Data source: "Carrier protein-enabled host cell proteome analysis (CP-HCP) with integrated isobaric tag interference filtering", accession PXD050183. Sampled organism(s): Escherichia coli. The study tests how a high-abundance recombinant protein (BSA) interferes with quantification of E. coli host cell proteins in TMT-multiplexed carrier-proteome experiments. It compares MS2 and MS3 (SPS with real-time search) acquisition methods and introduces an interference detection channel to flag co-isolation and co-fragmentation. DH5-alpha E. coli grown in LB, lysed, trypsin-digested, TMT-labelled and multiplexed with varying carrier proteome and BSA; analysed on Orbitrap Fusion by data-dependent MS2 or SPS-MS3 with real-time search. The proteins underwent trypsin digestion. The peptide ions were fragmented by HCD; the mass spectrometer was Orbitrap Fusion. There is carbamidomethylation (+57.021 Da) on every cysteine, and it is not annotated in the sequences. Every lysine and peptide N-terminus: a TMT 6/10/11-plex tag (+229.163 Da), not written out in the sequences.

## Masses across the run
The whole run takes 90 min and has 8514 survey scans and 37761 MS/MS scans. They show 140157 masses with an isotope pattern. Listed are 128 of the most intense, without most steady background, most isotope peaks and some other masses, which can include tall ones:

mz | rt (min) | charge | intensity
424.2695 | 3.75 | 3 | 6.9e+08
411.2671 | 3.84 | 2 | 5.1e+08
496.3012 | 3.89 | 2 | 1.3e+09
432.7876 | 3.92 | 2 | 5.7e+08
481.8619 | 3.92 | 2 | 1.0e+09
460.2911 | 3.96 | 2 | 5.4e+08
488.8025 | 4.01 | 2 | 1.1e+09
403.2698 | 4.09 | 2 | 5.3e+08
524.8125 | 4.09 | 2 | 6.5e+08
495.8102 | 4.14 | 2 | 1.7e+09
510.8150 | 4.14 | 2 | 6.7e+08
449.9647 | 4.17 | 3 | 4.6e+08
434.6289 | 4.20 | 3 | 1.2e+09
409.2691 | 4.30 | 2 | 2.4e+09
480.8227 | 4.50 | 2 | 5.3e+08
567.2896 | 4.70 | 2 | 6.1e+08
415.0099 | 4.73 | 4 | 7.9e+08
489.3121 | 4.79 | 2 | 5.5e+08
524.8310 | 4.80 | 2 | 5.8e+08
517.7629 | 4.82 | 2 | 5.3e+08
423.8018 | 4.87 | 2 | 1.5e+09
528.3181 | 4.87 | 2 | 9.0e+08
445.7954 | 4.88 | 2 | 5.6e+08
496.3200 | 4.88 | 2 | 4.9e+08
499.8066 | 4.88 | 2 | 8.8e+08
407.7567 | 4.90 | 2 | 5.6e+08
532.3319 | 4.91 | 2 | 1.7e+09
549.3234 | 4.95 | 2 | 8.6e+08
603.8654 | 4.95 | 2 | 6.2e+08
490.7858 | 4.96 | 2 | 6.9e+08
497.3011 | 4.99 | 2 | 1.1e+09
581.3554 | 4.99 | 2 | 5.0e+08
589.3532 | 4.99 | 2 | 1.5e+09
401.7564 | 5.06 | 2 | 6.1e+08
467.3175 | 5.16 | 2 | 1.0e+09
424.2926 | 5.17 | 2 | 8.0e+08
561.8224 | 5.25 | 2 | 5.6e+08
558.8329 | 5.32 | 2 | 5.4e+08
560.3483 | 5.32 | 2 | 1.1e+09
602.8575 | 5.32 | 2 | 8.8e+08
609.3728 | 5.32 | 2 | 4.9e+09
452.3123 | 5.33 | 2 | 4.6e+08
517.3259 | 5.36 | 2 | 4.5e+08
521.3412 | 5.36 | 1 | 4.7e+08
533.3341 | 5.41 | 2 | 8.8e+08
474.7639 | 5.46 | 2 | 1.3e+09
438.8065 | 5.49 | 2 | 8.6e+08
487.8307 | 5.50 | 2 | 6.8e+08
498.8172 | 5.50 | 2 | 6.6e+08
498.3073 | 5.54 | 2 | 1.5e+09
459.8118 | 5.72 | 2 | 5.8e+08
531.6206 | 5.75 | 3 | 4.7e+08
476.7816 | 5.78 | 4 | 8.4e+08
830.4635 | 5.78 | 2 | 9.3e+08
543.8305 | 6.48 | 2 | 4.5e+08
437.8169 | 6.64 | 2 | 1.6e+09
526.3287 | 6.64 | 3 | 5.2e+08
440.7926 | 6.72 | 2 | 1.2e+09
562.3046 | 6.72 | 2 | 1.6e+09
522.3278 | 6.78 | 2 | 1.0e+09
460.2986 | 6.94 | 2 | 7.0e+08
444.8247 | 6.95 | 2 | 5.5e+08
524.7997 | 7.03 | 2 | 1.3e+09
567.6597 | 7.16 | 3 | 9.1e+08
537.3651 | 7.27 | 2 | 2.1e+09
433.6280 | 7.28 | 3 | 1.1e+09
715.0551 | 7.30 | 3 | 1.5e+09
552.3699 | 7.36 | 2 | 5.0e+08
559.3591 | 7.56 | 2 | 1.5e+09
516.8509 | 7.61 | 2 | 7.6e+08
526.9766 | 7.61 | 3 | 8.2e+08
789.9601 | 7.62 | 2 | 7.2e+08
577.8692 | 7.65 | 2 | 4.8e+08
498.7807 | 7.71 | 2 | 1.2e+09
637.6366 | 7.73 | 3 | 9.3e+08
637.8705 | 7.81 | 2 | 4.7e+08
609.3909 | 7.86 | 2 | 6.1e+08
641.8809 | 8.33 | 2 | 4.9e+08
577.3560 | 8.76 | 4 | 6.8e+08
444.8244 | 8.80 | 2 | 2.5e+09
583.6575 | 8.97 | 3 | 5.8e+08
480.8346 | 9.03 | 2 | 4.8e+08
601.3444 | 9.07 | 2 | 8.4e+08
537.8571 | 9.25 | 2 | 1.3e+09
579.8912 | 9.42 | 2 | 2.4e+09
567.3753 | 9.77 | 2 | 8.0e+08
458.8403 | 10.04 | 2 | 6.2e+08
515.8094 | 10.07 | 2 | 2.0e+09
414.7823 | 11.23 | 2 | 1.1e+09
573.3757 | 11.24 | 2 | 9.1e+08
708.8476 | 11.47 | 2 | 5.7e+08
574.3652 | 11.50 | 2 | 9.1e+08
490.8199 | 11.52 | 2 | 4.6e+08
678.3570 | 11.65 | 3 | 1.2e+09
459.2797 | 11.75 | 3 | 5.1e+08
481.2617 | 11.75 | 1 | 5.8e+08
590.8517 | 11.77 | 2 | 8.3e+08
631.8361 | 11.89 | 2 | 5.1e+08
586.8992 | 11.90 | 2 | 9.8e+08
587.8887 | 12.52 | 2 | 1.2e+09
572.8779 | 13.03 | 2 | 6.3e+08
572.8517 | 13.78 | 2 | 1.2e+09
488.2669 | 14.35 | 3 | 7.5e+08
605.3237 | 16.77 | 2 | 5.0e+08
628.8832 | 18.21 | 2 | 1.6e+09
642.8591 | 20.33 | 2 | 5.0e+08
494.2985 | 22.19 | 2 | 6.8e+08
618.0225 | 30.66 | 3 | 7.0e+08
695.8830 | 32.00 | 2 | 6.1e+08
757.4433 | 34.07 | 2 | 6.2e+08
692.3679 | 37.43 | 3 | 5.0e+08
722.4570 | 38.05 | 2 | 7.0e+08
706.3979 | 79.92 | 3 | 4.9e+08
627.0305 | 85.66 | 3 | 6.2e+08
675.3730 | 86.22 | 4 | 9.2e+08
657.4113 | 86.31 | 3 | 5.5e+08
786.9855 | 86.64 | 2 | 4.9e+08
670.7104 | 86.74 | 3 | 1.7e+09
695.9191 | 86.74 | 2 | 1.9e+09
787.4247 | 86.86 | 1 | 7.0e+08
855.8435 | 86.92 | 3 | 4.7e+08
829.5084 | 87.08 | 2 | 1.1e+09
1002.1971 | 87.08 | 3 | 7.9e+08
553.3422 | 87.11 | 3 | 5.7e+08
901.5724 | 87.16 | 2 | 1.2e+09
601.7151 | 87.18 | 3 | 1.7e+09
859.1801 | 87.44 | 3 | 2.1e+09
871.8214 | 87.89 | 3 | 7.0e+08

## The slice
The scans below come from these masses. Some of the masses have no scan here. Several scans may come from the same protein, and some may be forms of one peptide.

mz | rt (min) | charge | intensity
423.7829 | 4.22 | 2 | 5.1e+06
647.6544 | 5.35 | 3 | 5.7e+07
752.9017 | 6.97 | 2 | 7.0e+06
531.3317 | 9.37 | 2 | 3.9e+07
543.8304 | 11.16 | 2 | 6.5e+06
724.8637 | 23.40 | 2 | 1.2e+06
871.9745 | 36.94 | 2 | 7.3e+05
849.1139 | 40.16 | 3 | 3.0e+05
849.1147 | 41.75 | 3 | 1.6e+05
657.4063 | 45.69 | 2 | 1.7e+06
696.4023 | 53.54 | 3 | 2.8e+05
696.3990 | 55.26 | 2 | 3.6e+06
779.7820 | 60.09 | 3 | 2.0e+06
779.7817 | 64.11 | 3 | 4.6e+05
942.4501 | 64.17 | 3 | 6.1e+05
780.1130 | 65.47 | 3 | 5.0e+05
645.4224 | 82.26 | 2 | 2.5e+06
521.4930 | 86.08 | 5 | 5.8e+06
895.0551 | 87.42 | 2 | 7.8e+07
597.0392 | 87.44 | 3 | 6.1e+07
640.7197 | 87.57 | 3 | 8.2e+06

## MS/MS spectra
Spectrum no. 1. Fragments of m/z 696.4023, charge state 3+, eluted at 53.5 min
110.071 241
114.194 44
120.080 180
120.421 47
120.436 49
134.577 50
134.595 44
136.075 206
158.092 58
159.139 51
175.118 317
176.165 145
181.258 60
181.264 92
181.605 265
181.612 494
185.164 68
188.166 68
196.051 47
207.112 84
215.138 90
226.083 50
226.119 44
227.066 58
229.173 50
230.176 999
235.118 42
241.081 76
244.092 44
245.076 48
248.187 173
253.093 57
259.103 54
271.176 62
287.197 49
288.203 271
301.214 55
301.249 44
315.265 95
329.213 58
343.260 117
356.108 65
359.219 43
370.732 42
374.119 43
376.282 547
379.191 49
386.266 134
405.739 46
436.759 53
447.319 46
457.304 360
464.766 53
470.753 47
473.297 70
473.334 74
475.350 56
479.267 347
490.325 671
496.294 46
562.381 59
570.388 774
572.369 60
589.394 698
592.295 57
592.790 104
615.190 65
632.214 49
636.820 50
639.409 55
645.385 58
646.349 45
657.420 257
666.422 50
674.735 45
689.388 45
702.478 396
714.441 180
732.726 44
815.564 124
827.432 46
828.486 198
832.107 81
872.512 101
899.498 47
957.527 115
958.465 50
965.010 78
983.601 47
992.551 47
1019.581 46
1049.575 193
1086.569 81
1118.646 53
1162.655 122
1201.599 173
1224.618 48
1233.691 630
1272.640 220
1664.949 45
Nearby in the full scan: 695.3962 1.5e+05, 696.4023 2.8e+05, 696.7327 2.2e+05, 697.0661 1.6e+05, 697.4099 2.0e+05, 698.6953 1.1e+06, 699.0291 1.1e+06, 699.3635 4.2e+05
Peaks accounted for: y1 = 376.28, y2 = 490.33, y3 = 589.39, y4 = 702.48, y5 = 815.56, b1 = 287.20, b2 = 386.27, b3 = 457.30, b4 = 570.39, b5 = 657.42, b6 = 714.44, b7 = 828.49, b8 = 957.53, b9 = 1086.57, b10 = 1201.60, b11 = 1272.64, y2-NH3 = 473.30, y3-NH3 = 572.37, b5-H2O = 639.41
Matches:
1. GVAISGNEEDALLVNK (confident, 99%)
From: Universal stress protein D (uspD, P0AAB8)

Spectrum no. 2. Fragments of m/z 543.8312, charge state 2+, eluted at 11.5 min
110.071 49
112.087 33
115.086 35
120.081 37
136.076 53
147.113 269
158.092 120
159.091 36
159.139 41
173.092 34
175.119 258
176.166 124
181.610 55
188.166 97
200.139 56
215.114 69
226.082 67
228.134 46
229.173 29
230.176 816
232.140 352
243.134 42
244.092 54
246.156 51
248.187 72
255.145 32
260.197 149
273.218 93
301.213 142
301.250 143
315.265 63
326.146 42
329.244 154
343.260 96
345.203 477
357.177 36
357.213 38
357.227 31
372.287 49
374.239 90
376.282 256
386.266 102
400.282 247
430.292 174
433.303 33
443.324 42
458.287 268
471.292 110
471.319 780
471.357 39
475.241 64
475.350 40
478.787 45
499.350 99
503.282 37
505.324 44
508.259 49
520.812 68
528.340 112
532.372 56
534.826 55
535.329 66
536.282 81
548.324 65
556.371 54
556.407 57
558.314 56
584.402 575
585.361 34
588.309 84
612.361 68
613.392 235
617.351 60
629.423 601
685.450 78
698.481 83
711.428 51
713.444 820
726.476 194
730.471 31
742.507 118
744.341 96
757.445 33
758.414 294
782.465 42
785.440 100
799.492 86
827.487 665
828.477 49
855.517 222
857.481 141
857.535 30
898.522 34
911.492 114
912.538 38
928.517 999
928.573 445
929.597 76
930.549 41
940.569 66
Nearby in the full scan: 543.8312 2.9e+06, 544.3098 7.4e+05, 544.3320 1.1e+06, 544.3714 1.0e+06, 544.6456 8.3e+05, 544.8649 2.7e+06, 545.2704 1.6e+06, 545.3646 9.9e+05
Peaks accounted for: y1 = 175.12, y2 = 232.14, y6 = 588.31, y8 = 758.41, b1 = 329.24, b2 = 386.27, b3 = 499.35, b4 = 556.37, b5 = 613.39, b6 = 726.48, b7 = 855.52, b8 = 912.54, y1-NH3 = 158.09, y2-NH3 = 215.11, a1 = 301.25, a3 = 471.36, a6 = 698.48, precursor-H2O^2+ = 534.83, imm R-NH3 = 112.09, precursor-H2O^2+ iso1 = 535.33
Matches:
1. VGIGGLEGR (confident, 99%)
From: 5-oxoprolinase subunit C (pxpC, P75745)

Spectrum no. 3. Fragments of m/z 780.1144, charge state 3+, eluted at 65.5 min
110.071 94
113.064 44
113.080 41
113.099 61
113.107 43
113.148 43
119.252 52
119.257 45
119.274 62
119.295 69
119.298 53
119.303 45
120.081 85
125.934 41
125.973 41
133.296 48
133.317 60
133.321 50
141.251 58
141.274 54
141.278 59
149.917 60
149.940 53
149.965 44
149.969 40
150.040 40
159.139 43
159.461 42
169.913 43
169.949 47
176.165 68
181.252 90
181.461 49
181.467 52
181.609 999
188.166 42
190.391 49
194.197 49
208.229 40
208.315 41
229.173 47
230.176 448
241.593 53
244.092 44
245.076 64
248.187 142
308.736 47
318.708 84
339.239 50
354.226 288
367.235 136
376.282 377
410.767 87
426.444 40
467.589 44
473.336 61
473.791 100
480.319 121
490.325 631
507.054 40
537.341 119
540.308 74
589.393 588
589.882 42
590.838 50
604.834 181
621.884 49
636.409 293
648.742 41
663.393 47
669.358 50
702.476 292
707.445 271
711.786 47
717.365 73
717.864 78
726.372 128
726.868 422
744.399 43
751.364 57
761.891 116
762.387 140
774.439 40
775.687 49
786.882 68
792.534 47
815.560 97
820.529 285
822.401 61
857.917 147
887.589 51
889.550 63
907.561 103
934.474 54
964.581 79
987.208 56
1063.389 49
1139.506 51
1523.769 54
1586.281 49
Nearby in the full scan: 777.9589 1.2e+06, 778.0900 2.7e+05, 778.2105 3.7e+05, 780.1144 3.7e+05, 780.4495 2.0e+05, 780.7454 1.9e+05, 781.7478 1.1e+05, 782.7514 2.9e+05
Relative to scan 1, the neutral mass is about 251.14 Da heavier. Recurring here: that scan's y1, y2, y3, y4 and y5. Moved by the same mass: that scan's b11 to 1523.77 (b13 here).
Peaks accounted for: y1 = 376.28, y2 = 490.33, y3 = 589.39, y4 = 702.48, y5 = 815.56, b1 = 367.24, b2 = 480.32, b3 = 537.34, b4 = 636.41, b4^2+ = 318.71, b5 = 707.45, b5^2+ = 354.23, b6 = 820.53, b6^2+ = 410.77, b7 = 907.56, b8 = 964.58, b9^2+ = 540.31, b10^2+ = 604.83, b11^2+ = 669.36, b12^2+ = 726.87, b13 = 1523.77, b13^2+ = 762.39, b7-H2O = 889.55, b8-H2O^2+ = 473.79, b12-H2O^2+ = 717.86, a1 = 339.24, a6 = 792.53, precursor-NH3^3+ = 774.44, imm H = 110.07
Matches:
1. HIGVAISGN[Deamidated]EEDALLVNK (confident, 98%)
From: Universal stress protein D (uspD, P0AAB8)

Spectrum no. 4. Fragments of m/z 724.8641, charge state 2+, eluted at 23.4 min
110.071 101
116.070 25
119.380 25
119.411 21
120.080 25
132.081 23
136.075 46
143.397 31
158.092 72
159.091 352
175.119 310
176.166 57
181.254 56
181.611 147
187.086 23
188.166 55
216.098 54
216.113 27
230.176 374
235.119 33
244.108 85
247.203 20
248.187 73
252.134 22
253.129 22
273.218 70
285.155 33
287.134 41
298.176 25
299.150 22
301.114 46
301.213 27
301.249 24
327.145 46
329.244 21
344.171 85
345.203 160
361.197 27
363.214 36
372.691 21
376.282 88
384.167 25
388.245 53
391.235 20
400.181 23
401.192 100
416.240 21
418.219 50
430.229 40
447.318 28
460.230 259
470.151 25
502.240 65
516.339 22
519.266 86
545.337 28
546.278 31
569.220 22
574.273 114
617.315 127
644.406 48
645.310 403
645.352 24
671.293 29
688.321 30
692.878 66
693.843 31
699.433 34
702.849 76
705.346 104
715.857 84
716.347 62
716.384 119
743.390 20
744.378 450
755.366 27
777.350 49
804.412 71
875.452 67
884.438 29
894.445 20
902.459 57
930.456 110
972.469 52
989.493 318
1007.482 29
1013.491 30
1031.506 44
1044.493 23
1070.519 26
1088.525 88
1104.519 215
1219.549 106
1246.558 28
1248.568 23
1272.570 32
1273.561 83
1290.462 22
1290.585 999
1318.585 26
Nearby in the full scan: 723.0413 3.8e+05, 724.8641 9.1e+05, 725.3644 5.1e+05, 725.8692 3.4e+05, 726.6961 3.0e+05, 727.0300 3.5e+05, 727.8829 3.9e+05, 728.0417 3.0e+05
Peaks accounted for: y1 = 175.12, y2 = 361.20, y3 = 418.22, y4 = 519.27, y5 = 705.35, y6 = 804.41, y7 = 875.45, y8 = 989.49, y9 = 1104.52, b1 = 345.20, b2 = 460.23, b3 = 574.27, b4 = 645.31, b5 = 744.38, b6 = 930.46, b7 = 1031.51, b8 = 1088.53, y1-NH3 = 158.09, y2-NH3 = 344.17, y3-NH3 = 401.19, y4-NH3 = 502.24, y5-NH3 = 688.32, y8-NH3 = 972.47, b7-H2O = 1013.49, b8-H2O = 1070.52, a3 = 546.28, a6 = 902.46, precursor-H2O^2+ = 715.86, precursor-NH3^2+ = 716.35, internal GW-CO = 216.11, internal GW = 244.11, internal NAV = 285.16, internal DNA = 301.11, internal DNAV = 400.18, imm W = 159.09
Matches:
1. DDNAVWTGWR (confident, 99%)
From: 5-oxoprolinase subunit C (pxpC, P75745)

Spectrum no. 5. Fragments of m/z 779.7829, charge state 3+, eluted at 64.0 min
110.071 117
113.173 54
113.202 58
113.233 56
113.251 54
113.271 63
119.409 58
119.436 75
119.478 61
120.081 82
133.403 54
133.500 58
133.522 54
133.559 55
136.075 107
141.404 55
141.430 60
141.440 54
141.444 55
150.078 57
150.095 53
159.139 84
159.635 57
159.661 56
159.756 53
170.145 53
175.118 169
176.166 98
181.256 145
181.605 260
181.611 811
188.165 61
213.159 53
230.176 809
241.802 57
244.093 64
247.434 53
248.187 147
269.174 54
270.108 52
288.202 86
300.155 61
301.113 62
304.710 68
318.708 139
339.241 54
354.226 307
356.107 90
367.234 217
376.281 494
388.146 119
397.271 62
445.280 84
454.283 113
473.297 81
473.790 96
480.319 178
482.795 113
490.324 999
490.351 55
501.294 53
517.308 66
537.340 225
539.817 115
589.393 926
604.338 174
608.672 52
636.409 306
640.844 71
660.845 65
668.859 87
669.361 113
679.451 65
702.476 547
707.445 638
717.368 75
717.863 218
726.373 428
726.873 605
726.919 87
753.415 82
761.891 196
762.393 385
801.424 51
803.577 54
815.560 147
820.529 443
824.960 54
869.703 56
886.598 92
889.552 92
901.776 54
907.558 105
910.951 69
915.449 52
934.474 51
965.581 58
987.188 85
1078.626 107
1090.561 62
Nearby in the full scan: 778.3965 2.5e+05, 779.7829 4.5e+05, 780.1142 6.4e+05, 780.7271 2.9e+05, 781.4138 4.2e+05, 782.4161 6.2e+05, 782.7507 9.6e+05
Relative to scan 3, this peptide measures about 0.99 Da lighter. The peaks in common include scan 3's b5^2+, b6, b7, y1, y2, y3, y4 and y5. Shifted by that mass, divided by the ion's charge: scan 3's b9^2+ to 539.82, b10^2+ to 604.34, b11^2+ to 668.86, b12^2+ to 726.37, b13^2+ to 761.89.
Peaks accounted for: y1 = 376.28, y2 = 490.32, y3 = 589.39, y4 = 702.48, y5 = 815.56, y6 = 886.60, b1 = 367.23, b2 = 480.32, b3 = 537.34, b3^2+ = 269.17, b4 = 636.41, b4^2+ = 318.71, b5 = 707.45, b5^2+ = 354.23, b6 = 820.53, b7 = 907.56, b7^2+ = 454.28, b8^2+ = 482.80, b9 = 1078.63, b9^2+ = 539.82, b10^2+ = 604.34, b11^2+ = 668.86, b12^2+ = 726.37, b13^2+ = 761.89, y2-NH3 = 473.30, b7-H2O = 889.55, b7-H2O^2+ = 445.28, b8-H2O^2+ = 473.79, b12-H2O^2+ = 717.37, b12-NH3^2+ = 717.86, a1 = 339.24, a5 = 679.45, internal LV = 213.16, internal NE = 244.09, internal DAL = 300.16, internal SGNE = 388.15, imm H = 110.07, b11^2+ iso1 = 669.36, b12^2+ iso1 = 726.87
Matches:
1. HIGVAISGNEEDALLVNK (confident, 99%)
From: Universal stress protein D (uspD, P0AAB8)

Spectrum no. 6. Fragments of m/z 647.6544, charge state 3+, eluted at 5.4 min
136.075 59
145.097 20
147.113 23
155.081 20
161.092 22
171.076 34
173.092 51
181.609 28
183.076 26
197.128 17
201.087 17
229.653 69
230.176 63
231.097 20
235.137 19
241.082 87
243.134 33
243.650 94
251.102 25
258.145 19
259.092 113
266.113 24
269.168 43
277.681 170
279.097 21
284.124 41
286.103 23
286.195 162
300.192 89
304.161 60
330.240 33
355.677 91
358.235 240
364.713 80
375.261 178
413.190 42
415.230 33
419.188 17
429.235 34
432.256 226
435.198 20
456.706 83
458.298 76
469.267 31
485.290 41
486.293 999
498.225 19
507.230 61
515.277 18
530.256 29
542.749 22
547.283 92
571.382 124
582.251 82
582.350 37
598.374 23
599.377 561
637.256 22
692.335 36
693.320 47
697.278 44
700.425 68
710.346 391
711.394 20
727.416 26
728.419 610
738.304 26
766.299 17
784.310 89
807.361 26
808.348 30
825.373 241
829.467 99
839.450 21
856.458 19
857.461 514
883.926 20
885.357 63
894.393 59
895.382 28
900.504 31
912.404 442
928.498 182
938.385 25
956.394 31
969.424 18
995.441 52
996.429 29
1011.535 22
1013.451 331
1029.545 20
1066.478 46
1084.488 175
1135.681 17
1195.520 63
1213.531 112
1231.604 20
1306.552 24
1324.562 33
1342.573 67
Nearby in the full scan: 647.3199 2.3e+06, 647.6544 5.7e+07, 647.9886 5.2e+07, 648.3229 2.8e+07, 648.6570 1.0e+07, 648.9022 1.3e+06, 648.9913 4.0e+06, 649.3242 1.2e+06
Peaks accounted for: none made
Matches: no reliable match

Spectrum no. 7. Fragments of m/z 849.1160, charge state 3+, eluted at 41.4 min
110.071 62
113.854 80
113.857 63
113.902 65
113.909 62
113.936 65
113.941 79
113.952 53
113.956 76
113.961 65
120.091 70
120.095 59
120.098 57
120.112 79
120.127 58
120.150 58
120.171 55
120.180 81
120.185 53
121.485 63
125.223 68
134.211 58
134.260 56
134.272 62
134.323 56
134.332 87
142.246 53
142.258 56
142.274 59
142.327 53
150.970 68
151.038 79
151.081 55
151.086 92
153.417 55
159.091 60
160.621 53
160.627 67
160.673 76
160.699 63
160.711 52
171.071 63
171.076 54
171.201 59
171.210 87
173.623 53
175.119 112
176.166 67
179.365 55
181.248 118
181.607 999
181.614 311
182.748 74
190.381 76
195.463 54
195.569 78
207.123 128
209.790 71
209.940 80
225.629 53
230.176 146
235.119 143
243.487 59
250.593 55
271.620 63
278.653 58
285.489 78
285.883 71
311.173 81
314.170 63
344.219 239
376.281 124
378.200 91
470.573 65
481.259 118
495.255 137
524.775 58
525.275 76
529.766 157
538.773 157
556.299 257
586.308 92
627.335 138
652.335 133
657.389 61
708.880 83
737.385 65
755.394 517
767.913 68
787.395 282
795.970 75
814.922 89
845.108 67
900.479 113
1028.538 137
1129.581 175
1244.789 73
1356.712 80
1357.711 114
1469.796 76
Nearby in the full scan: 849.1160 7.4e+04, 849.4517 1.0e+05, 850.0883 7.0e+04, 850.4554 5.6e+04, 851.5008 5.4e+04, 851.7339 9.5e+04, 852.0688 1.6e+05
Peaks accounted for: y1 = 175.12, y7 = 787.40, y8 = 900.48, y9 = 1028.54, y10 = 1129.58, y12 = 1356.71, y13 = 1469.80, b1 = 344.22, b3 = 556.30, b4 = 627.34, b5 = 755.39, b7^2+ = 495.26, b8^2+ = 538.77, b10^2+ = 652.34, b11^2+ = 708.88, b5-H2O = 737.39, b8-H2O^2+ = 529.77, b9-H2O^2+ = 586.31, b13-NH3^2+ = 814.92, imm H = 110.07, y12 iso1 = 1357.71
Matches:
1. NPDAQPHSINLTQLPISEADR (confident, 99%)
From: Hydrogenase-1 operon protein HyaF (hyaF, P19932)

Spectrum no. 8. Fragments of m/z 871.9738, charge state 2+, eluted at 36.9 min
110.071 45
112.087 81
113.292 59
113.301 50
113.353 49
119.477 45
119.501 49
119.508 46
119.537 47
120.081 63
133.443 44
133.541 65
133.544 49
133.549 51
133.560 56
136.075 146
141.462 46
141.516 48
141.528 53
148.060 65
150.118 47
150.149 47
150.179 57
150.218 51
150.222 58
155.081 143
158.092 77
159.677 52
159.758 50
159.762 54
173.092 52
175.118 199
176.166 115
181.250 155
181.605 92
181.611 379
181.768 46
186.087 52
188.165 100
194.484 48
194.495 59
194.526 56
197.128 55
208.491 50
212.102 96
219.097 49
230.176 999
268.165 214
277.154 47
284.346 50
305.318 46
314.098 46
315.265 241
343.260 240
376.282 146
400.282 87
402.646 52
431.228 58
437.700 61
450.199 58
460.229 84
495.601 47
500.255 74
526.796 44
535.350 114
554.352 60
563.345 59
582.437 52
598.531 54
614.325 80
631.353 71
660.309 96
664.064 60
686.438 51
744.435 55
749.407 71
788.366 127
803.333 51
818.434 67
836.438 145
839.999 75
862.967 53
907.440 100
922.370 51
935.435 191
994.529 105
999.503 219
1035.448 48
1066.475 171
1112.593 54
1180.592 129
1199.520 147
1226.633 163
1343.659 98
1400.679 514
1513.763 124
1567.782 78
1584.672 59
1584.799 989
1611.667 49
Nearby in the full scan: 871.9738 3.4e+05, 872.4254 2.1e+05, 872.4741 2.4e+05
Peaks accounted for: y1 = 175.12, y6 = 631.35, y7 = 744.44, y9 = 994.53, y11 = 1180.59, y12 = 1343.66, y13 = 1400.68, b1 = 343.26, b2 = 400.28, b3 = 563.35, b5 = 749.41, b6 = 836.44, b7 = 999.50, b8 = 1112.59, b9 = 1226.63, y1-NH3 = 158.09, y6-NH3 = 614.33, b6-H2O = 818.43, a1 = 315.27, a3 = 535.35, precursor-H2O^2+ = 862.97, imm R-NH3 = 112.09, imm Y = 136.08
Matches:
1. IGYGESYINATGLR (confident, 99%)
From: Hydrogenase-1 operon protein HyaF (hyaF, P19932)

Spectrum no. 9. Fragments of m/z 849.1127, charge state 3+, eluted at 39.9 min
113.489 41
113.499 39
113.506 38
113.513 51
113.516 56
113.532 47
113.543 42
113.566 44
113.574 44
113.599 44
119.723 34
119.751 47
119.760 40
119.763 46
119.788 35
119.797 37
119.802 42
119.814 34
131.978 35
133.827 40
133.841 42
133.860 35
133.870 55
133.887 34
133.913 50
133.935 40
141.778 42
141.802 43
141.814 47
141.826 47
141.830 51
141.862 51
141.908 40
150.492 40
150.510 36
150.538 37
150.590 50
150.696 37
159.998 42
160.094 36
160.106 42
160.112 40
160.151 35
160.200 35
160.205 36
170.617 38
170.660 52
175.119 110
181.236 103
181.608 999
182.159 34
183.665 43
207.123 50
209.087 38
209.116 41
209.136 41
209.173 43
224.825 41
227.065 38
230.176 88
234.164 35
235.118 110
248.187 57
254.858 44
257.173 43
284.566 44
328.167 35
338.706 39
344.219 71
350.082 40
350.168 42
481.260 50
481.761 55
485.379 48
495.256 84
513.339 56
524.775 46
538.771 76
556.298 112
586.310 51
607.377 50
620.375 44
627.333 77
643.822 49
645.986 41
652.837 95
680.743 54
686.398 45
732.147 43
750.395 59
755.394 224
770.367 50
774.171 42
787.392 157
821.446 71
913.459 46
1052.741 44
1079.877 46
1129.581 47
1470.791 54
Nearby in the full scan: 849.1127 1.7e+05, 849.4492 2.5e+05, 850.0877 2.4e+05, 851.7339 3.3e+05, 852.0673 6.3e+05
The same precursor as scan 7, but 2 min earlier. Recurring here: scan 7's b3, b4, b5, b7^2+, b8^2+, y1, y7 and y10.
Peaks accounted for: y1 = 175.12, y7 = 787.39, y10 = 1129.58, b1 = 344.22, b3 = 556.30, b4 = 627.33, b5 = 755.39, b7^2+ = 495.26, b8^2+ = 538.77, y7-NH3 = 770.37, b9-H2O^2+ = 586.31, b10-NH3^2+ = 643.82, b12-H2O^2+ = 750.40
Matches:
1. NPDAQPHSINLTQLPISEADR (probable, 90%)
From: Hydrogenase-1 operon protein HyaF (hyaF, P19932)

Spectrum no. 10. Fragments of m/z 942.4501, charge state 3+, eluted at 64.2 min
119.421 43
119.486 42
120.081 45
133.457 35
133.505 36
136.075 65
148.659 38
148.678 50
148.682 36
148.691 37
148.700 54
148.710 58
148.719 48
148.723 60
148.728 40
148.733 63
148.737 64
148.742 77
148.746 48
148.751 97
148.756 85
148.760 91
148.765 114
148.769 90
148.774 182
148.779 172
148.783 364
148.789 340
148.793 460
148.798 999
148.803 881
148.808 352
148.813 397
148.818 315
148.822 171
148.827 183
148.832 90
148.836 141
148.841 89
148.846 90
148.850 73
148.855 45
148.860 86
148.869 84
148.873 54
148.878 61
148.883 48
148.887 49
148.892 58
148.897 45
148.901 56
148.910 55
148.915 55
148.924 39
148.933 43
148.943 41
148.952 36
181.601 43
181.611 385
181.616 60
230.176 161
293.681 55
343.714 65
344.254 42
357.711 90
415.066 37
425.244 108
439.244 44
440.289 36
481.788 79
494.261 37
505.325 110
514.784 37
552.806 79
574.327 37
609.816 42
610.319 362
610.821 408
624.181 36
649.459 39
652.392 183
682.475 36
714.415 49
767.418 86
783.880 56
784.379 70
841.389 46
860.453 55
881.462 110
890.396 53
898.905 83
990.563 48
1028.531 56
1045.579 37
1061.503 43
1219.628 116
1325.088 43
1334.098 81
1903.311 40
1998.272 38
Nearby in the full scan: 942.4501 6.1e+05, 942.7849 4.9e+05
Peaks accounted for: y2 = 505.33, y3 = 652.39, y4 = 767.42, y5 = 881.46, y6 = 1028.53, b3^2+ = 293.68, b4 = 714.42, b4^2+ = 357.71, b5^2+ = 439.24, b6 = 990.56, b7^2+ = 552.81, b8 = 1219.63, b8^2+ = 610.32, b11^2+ = 783.88, b12^2+ = 841.39, b13^2+ = 898.91, b2-NH3 = 440.29, b5-NH3 = 860.45, b13-NH3^2+ = 890.40, imm F = 120.08, imm Y = 136.08, b8^2+ iso1 = 610.82, b11^2+ iso1 = 784.38
Matches:
1. RAEQYLNDMTDDDFNDFKE selected as M+1 (confident, 99%)
From: Antitoxin YafN (yafN, Q47156)

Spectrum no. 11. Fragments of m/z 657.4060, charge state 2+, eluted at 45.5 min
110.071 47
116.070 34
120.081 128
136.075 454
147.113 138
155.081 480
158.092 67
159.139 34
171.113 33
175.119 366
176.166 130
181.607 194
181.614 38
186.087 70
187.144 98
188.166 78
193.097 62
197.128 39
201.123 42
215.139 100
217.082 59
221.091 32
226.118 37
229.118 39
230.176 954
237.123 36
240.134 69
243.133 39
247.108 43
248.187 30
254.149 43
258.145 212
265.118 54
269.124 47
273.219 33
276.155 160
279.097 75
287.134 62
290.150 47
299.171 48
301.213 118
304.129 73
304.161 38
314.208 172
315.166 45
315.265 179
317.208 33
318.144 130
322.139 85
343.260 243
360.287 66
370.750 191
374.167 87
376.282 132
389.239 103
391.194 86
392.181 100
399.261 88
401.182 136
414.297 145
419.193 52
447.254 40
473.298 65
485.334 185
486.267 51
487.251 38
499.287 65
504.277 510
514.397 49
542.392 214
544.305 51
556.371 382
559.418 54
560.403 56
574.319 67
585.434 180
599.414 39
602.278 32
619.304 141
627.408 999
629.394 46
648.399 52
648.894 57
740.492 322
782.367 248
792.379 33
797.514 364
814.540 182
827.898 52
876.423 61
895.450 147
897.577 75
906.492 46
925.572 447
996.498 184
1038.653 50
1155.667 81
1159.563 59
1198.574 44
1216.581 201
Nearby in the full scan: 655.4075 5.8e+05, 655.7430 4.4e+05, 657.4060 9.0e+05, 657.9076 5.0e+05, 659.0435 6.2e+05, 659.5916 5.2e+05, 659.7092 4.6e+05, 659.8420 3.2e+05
Peaks accounted for: none made
Matches: unidentified

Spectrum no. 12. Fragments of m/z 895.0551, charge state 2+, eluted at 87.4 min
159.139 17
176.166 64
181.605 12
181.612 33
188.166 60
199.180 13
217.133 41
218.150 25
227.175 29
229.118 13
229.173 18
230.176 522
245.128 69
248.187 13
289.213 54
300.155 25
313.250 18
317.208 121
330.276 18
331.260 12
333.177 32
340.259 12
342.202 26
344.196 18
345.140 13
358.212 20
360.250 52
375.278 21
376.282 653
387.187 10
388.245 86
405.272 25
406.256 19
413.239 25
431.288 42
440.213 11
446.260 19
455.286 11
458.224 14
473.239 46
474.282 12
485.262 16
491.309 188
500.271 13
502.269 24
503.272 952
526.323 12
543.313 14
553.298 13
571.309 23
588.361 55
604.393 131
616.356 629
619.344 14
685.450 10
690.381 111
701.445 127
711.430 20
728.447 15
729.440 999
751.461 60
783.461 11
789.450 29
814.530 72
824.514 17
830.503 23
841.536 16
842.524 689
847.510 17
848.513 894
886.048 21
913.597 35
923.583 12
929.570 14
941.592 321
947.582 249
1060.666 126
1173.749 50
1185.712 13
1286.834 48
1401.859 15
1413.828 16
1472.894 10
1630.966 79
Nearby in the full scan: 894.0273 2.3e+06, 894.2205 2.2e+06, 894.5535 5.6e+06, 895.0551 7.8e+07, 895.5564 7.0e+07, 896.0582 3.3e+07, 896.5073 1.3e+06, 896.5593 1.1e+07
Peaks accounted for: y1 = 376.28, y2 = 491.31, y3 = 604.39, y4 = 751.46, y5 = 848.51, y6 = 947.58, y7 = 1060.67, y8 = 1173.75, y9 = 1286.83, y10 = 1401.86, y10^2+ = 701.45, y11 = 1472.89, b1 = 317.21, b2 = 388.25, b3 = 503.27, b4 = 616.36, b5 = 729.44, b6 = 842.52, b7 = 941.59, b9 = 1185.71, b11 = 1413.83, y2-NH3 = 474.28, y5-H2O = 830.50, y6-H2O = 929.57, y11-NH3^2+ = 728.45, b3-H2O = 485.26, b5-H2O = 711.43, b6-H2O = 824.51, b7-H2O = 923.58, a1 = 289.21, a2 = 360.25, a4 = 588.36, a6 = 814.53, a7 = 913.60, precursor-H2O^2+ = 886.05, internal LL-CO = 199.18, internal PF-CO = 217.13, internal LL = 227.18, internal DL = 229.12, internal PF = 245.13, internal ADL = 300.16, internal LLI = 340.26, internal DLL = 342.20, internal VPF = 344.20, internal PFI = 358.21, internal ADLL = 413.24, internal DLLI = 455.29, internal PFID = 473.24
Matches:
1. SADLLIVPFIDK (confident, 99%)
From: Universal stress protein D (uspD, P0AAB8)

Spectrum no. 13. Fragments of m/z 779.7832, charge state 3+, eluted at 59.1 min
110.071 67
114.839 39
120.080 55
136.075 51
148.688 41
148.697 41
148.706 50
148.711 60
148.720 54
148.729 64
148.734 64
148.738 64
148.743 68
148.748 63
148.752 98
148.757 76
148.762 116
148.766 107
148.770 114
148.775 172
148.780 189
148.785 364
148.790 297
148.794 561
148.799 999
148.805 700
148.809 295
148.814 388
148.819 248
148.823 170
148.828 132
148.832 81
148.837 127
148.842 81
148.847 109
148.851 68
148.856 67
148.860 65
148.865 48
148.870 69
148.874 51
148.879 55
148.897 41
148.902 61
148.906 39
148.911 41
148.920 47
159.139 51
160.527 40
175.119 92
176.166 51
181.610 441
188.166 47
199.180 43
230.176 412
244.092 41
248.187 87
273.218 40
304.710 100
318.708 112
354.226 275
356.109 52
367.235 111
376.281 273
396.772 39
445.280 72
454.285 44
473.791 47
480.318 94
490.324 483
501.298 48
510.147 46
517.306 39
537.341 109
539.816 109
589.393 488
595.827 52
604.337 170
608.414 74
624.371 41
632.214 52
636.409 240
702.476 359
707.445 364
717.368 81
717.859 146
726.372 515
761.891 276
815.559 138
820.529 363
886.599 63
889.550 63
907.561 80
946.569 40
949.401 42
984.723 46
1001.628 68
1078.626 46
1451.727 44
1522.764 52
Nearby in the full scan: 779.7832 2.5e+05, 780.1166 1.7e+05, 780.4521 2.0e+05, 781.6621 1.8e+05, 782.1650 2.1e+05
Same precursor as scan 5, but 5 min earlier. The peaks in common include that scan's b12^2+, b13^2+, y1, y2, y3, y4, y5 and y6.
Peaks accounted for: y1 = 376.28, y2 = 490.32, y3 = 589.39, y4 = 702.48, y5 = 815.56, y6 = 886.60, y7 = 1001.63, b1 = 367.24, b2 = 480.32, b3 = 537.34, b4 = 636.41, b4^2+ = 318.71, b5 = 707.45, b5^2+ = 354.23, b6 = 820.53, b7 = 907.56, b7^2+ = 454.29, b9 = 1078.63, b9^2+ = 539.82, b10^2+ = 604.34, b12 = 1451.73, b12^2+ = 726.37, b13 = 1522.76, b13^2+ = 761.89, b7-H2O = 889.55, b7-H2O^2+ = 445.28, b8-H2O = 946.57, b8-H2O^2+ = 473.79, b10-NH3^2+ = 595.83, b12-H2O^2+ = 717.37, b12-NH3^2+ = 717.86, a4 = 608.41, imm H = 110.07
Matches:
1. HIGVAISGNEEDALLVNK (confident, 99%)
From: Universal stress protein D (uspD, P0AAB8)

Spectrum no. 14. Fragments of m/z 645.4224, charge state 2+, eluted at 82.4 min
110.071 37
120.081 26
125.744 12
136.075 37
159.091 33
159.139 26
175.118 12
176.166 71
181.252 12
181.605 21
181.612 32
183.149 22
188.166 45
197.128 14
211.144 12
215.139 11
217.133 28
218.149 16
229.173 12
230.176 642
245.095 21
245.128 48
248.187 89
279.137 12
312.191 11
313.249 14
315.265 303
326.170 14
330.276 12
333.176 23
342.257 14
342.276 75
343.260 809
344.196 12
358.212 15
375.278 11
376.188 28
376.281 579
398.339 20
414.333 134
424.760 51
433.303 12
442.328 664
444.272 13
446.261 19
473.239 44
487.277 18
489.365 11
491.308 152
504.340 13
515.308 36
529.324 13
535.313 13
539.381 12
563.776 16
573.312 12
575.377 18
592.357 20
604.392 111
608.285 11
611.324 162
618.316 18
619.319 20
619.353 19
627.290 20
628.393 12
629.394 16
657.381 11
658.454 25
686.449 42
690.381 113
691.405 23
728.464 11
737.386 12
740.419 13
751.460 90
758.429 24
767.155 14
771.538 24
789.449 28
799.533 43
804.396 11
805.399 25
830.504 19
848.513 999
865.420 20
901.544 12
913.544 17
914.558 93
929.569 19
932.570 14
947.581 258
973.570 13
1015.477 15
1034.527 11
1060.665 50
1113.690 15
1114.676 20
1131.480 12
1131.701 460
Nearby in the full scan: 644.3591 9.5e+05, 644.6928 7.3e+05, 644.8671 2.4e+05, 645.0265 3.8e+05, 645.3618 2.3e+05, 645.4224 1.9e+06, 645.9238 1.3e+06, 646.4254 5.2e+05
Against scan 12, the neutral mass is about 499.27 Da lighter. Recurring here: scan 12's y1, y2, y3, y4, y5 and y6. Moved by the same mass: scan 12's b6 to 343.26 (b1 here), b7 to 442.33 (b2 here), b9 to 686.45 (b4 here), b11 to 914.56 (b6 here).
Peaks accounted for: y1 = 376.28, y2 = 491.31, y3 = 604.39, y4 = 751.46, y5 = 848.51, y5^2+ = 424.76, y6 = 947.58, b1 = 343.26, b2 = 442.33, b3 = 539.38, b4 = 686.45, b5 = 799.53, b6 = 914.56, y5-H2O = 830.50, y6-H2O = 929.57, a1 = 315.27, a2 = 414.33, a4 = 658.45, a5 = 771.54, internal VP = 197.13, internal PF-CO = 217.13, internal PF = 245.13, internal FID = 376.19, imm F = 120.08
Matches:
1. IVPFIDK (confident, 99%)
From: Universal stress protein D (uspD, P0AAB8)

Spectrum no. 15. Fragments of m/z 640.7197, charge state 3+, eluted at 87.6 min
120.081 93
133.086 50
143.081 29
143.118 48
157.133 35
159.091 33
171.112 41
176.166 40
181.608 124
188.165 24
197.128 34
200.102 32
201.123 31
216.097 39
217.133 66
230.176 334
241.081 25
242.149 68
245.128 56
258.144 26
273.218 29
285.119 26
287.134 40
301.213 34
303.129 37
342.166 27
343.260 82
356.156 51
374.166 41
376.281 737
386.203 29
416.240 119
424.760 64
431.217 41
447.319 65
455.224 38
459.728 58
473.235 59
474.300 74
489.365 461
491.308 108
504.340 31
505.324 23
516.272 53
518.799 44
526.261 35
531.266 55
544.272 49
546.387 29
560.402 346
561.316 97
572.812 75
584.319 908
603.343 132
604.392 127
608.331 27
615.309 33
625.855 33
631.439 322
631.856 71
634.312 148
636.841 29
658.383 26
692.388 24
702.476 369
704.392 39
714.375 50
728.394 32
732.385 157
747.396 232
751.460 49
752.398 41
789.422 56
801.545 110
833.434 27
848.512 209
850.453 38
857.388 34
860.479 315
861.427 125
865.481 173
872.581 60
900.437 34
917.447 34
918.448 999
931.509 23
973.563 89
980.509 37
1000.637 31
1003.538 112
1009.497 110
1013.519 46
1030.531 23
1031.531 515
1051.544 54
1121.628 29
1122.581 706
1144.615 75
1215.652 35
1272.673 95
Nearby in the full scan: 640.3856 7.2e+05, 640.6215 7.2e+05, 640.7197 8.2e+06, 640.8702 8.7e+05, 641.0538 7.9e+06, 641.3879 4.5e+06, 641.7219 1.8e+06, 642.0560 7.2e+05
Relative to scan 12, the neutral mass is about 131.04 Da heavier. Shared peaks include scan 12's y1, y2, y3, y4 and y5. Shifted by that mass: scan 12's b3 to 634.31 (b4 here), b4 to 747.40 (b5 here), b5 to 860.48 (b6 here), b6 to 973.56 (b7 here).
Peaks accounted for: y1 = 376.28, y2 = 491.31, y3 = 604.39, y4 = 751.46, y5 = 848.51, y5^2+ = 424.76, y6^2+ = 474.30, b4 = 634.31, b5 = 747.40, b6 = 860.48, b7 = 973.56, imm F = 120.08
Matches:
1. MSADLLIVPFIDK (confident, 99%)
From: Universal stress protein D (uspD, P0AAB8)

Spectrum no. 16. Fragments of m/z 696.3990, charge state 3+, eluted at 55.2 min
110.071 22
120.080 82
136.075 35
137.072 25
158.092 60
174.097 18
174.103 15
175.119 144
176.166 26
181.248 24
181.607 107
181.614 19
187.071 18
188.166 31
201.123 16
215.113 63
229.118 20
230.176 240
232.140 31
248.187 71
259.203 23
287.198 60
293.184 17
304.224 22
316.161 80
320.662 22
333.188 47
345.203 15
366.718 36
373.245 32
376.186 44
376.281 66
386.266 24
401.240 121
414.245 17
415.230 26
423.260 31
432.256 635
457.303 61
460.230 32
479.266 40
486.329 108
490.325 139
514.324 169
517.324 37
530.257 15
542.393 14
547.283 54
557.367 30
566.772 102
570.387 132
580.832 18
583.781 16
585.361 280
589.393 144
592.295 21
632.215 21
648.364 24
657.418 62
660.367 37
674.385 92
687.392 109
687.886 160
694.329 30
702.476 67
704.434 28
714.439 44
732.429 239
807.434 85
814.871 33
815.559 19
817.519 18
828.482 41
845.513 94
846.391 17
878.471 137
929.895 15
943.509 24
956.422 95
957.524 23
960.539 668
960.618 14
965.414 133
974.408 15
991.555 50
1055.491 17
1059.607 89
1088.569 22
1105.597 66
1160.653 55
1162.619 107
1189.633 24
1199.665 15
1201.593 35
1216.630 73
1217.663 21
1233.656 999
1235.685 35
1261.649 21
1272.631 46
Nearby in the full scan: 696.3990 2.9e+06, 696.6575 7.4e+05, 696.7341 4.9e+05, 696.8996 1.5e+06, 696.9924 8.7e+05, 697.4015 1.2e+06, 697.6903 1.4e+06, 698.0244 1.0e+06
Same precursor as scan 1, but 2 min later. Recurring here: scan 1's b8, b10, b11, y1, y2, y3, y4 and y5.
Peaks accounted for: y1 = 376.28, y2 = 490.33, y3 = 589.39, y4 = 702.48, y5 = 815.56, y10^2+ = 687.39, b1 = 287.20, b2 = 386.27, b3 = 457.30, b4 = 570.39, b5 = 657.42, b6 = 714.44, b7 = 828.48, b8 = 957.52, b10 = 1201.59, b11 = 1272.63, y13-NH3^2+ = 807.43, a1 = 259.20, a4 = 542.39
Matches:
1. GVAISGNEEDALLVNK (probable, 90%)
From: Universal stress protein D (uspD, P0AAB8)

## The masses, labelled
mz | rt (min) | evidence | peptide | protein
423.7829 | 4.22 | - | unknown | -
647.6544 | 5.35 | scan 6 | unknown | -
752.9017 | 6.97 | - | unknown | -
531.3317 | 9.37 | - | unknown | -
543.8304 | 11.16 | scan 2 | VGIGGLEGR | pxpC
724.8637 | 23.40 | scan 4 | DDNAVWTGWR | pxpC
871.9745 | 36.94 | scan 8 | IGYGESYINATGLR | hyaF
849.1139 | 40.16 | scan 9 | NPDAQPHSINLTQLPISEADR | hyaF
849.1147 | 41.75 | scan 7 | NPDAQPHSINLTQLPISEADR | hyaF
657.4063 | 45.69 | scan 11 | unknown | -
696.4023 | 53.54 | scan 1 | GVAISGNEEDALLVNK | uspD
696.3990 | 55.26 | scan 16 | GVAISGNEEDALLVNK | uspD
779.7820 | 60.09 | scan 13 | HIGVAISGNEEDALLVNK | uspD
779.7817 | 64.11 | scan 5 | HIGVAISGNEEDALLVNK | uspD
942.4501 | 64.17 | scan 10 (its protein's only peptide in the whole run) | RAEQYLNDMTDDDFNDFKE selected as M+1 | yafN (rests on one peptide)
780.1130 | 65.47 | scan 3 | HIGVAISGN[Deamidated]EEDALLVNK | uspD
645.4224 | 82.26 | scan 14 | IVPFIDK | uspD
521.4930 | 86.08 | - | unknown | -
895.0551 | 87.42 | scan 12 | SADLLIVPFIDK | uspD
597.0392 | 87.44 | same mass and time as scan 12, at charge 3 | SADLLIVPFIDK | uspD
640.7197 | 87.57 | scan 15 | MSADLLIVPFIDK | uspD

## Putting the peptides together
- Scans 1, 3, 5, 12, 13, 14, 15 and 16: 5 peptides of Universal stress protein D (uspD, P0AAB8). These scans cover residues 5-22 and 130-142 of its 142 residues.
- Scans 2 and 4: 2 peptides of 5-oxoprolinase subunit C (pxpC, P75745). These scans cover residues 82-91 and 134-142 of its 310 residues.
- Scans 7, 8 and 9: 2 peptides of Hydrogenase-1 operon protein HyaF (hyaF, P19932). These scans cover residues 180-200 and 217-230 of its 285 residues.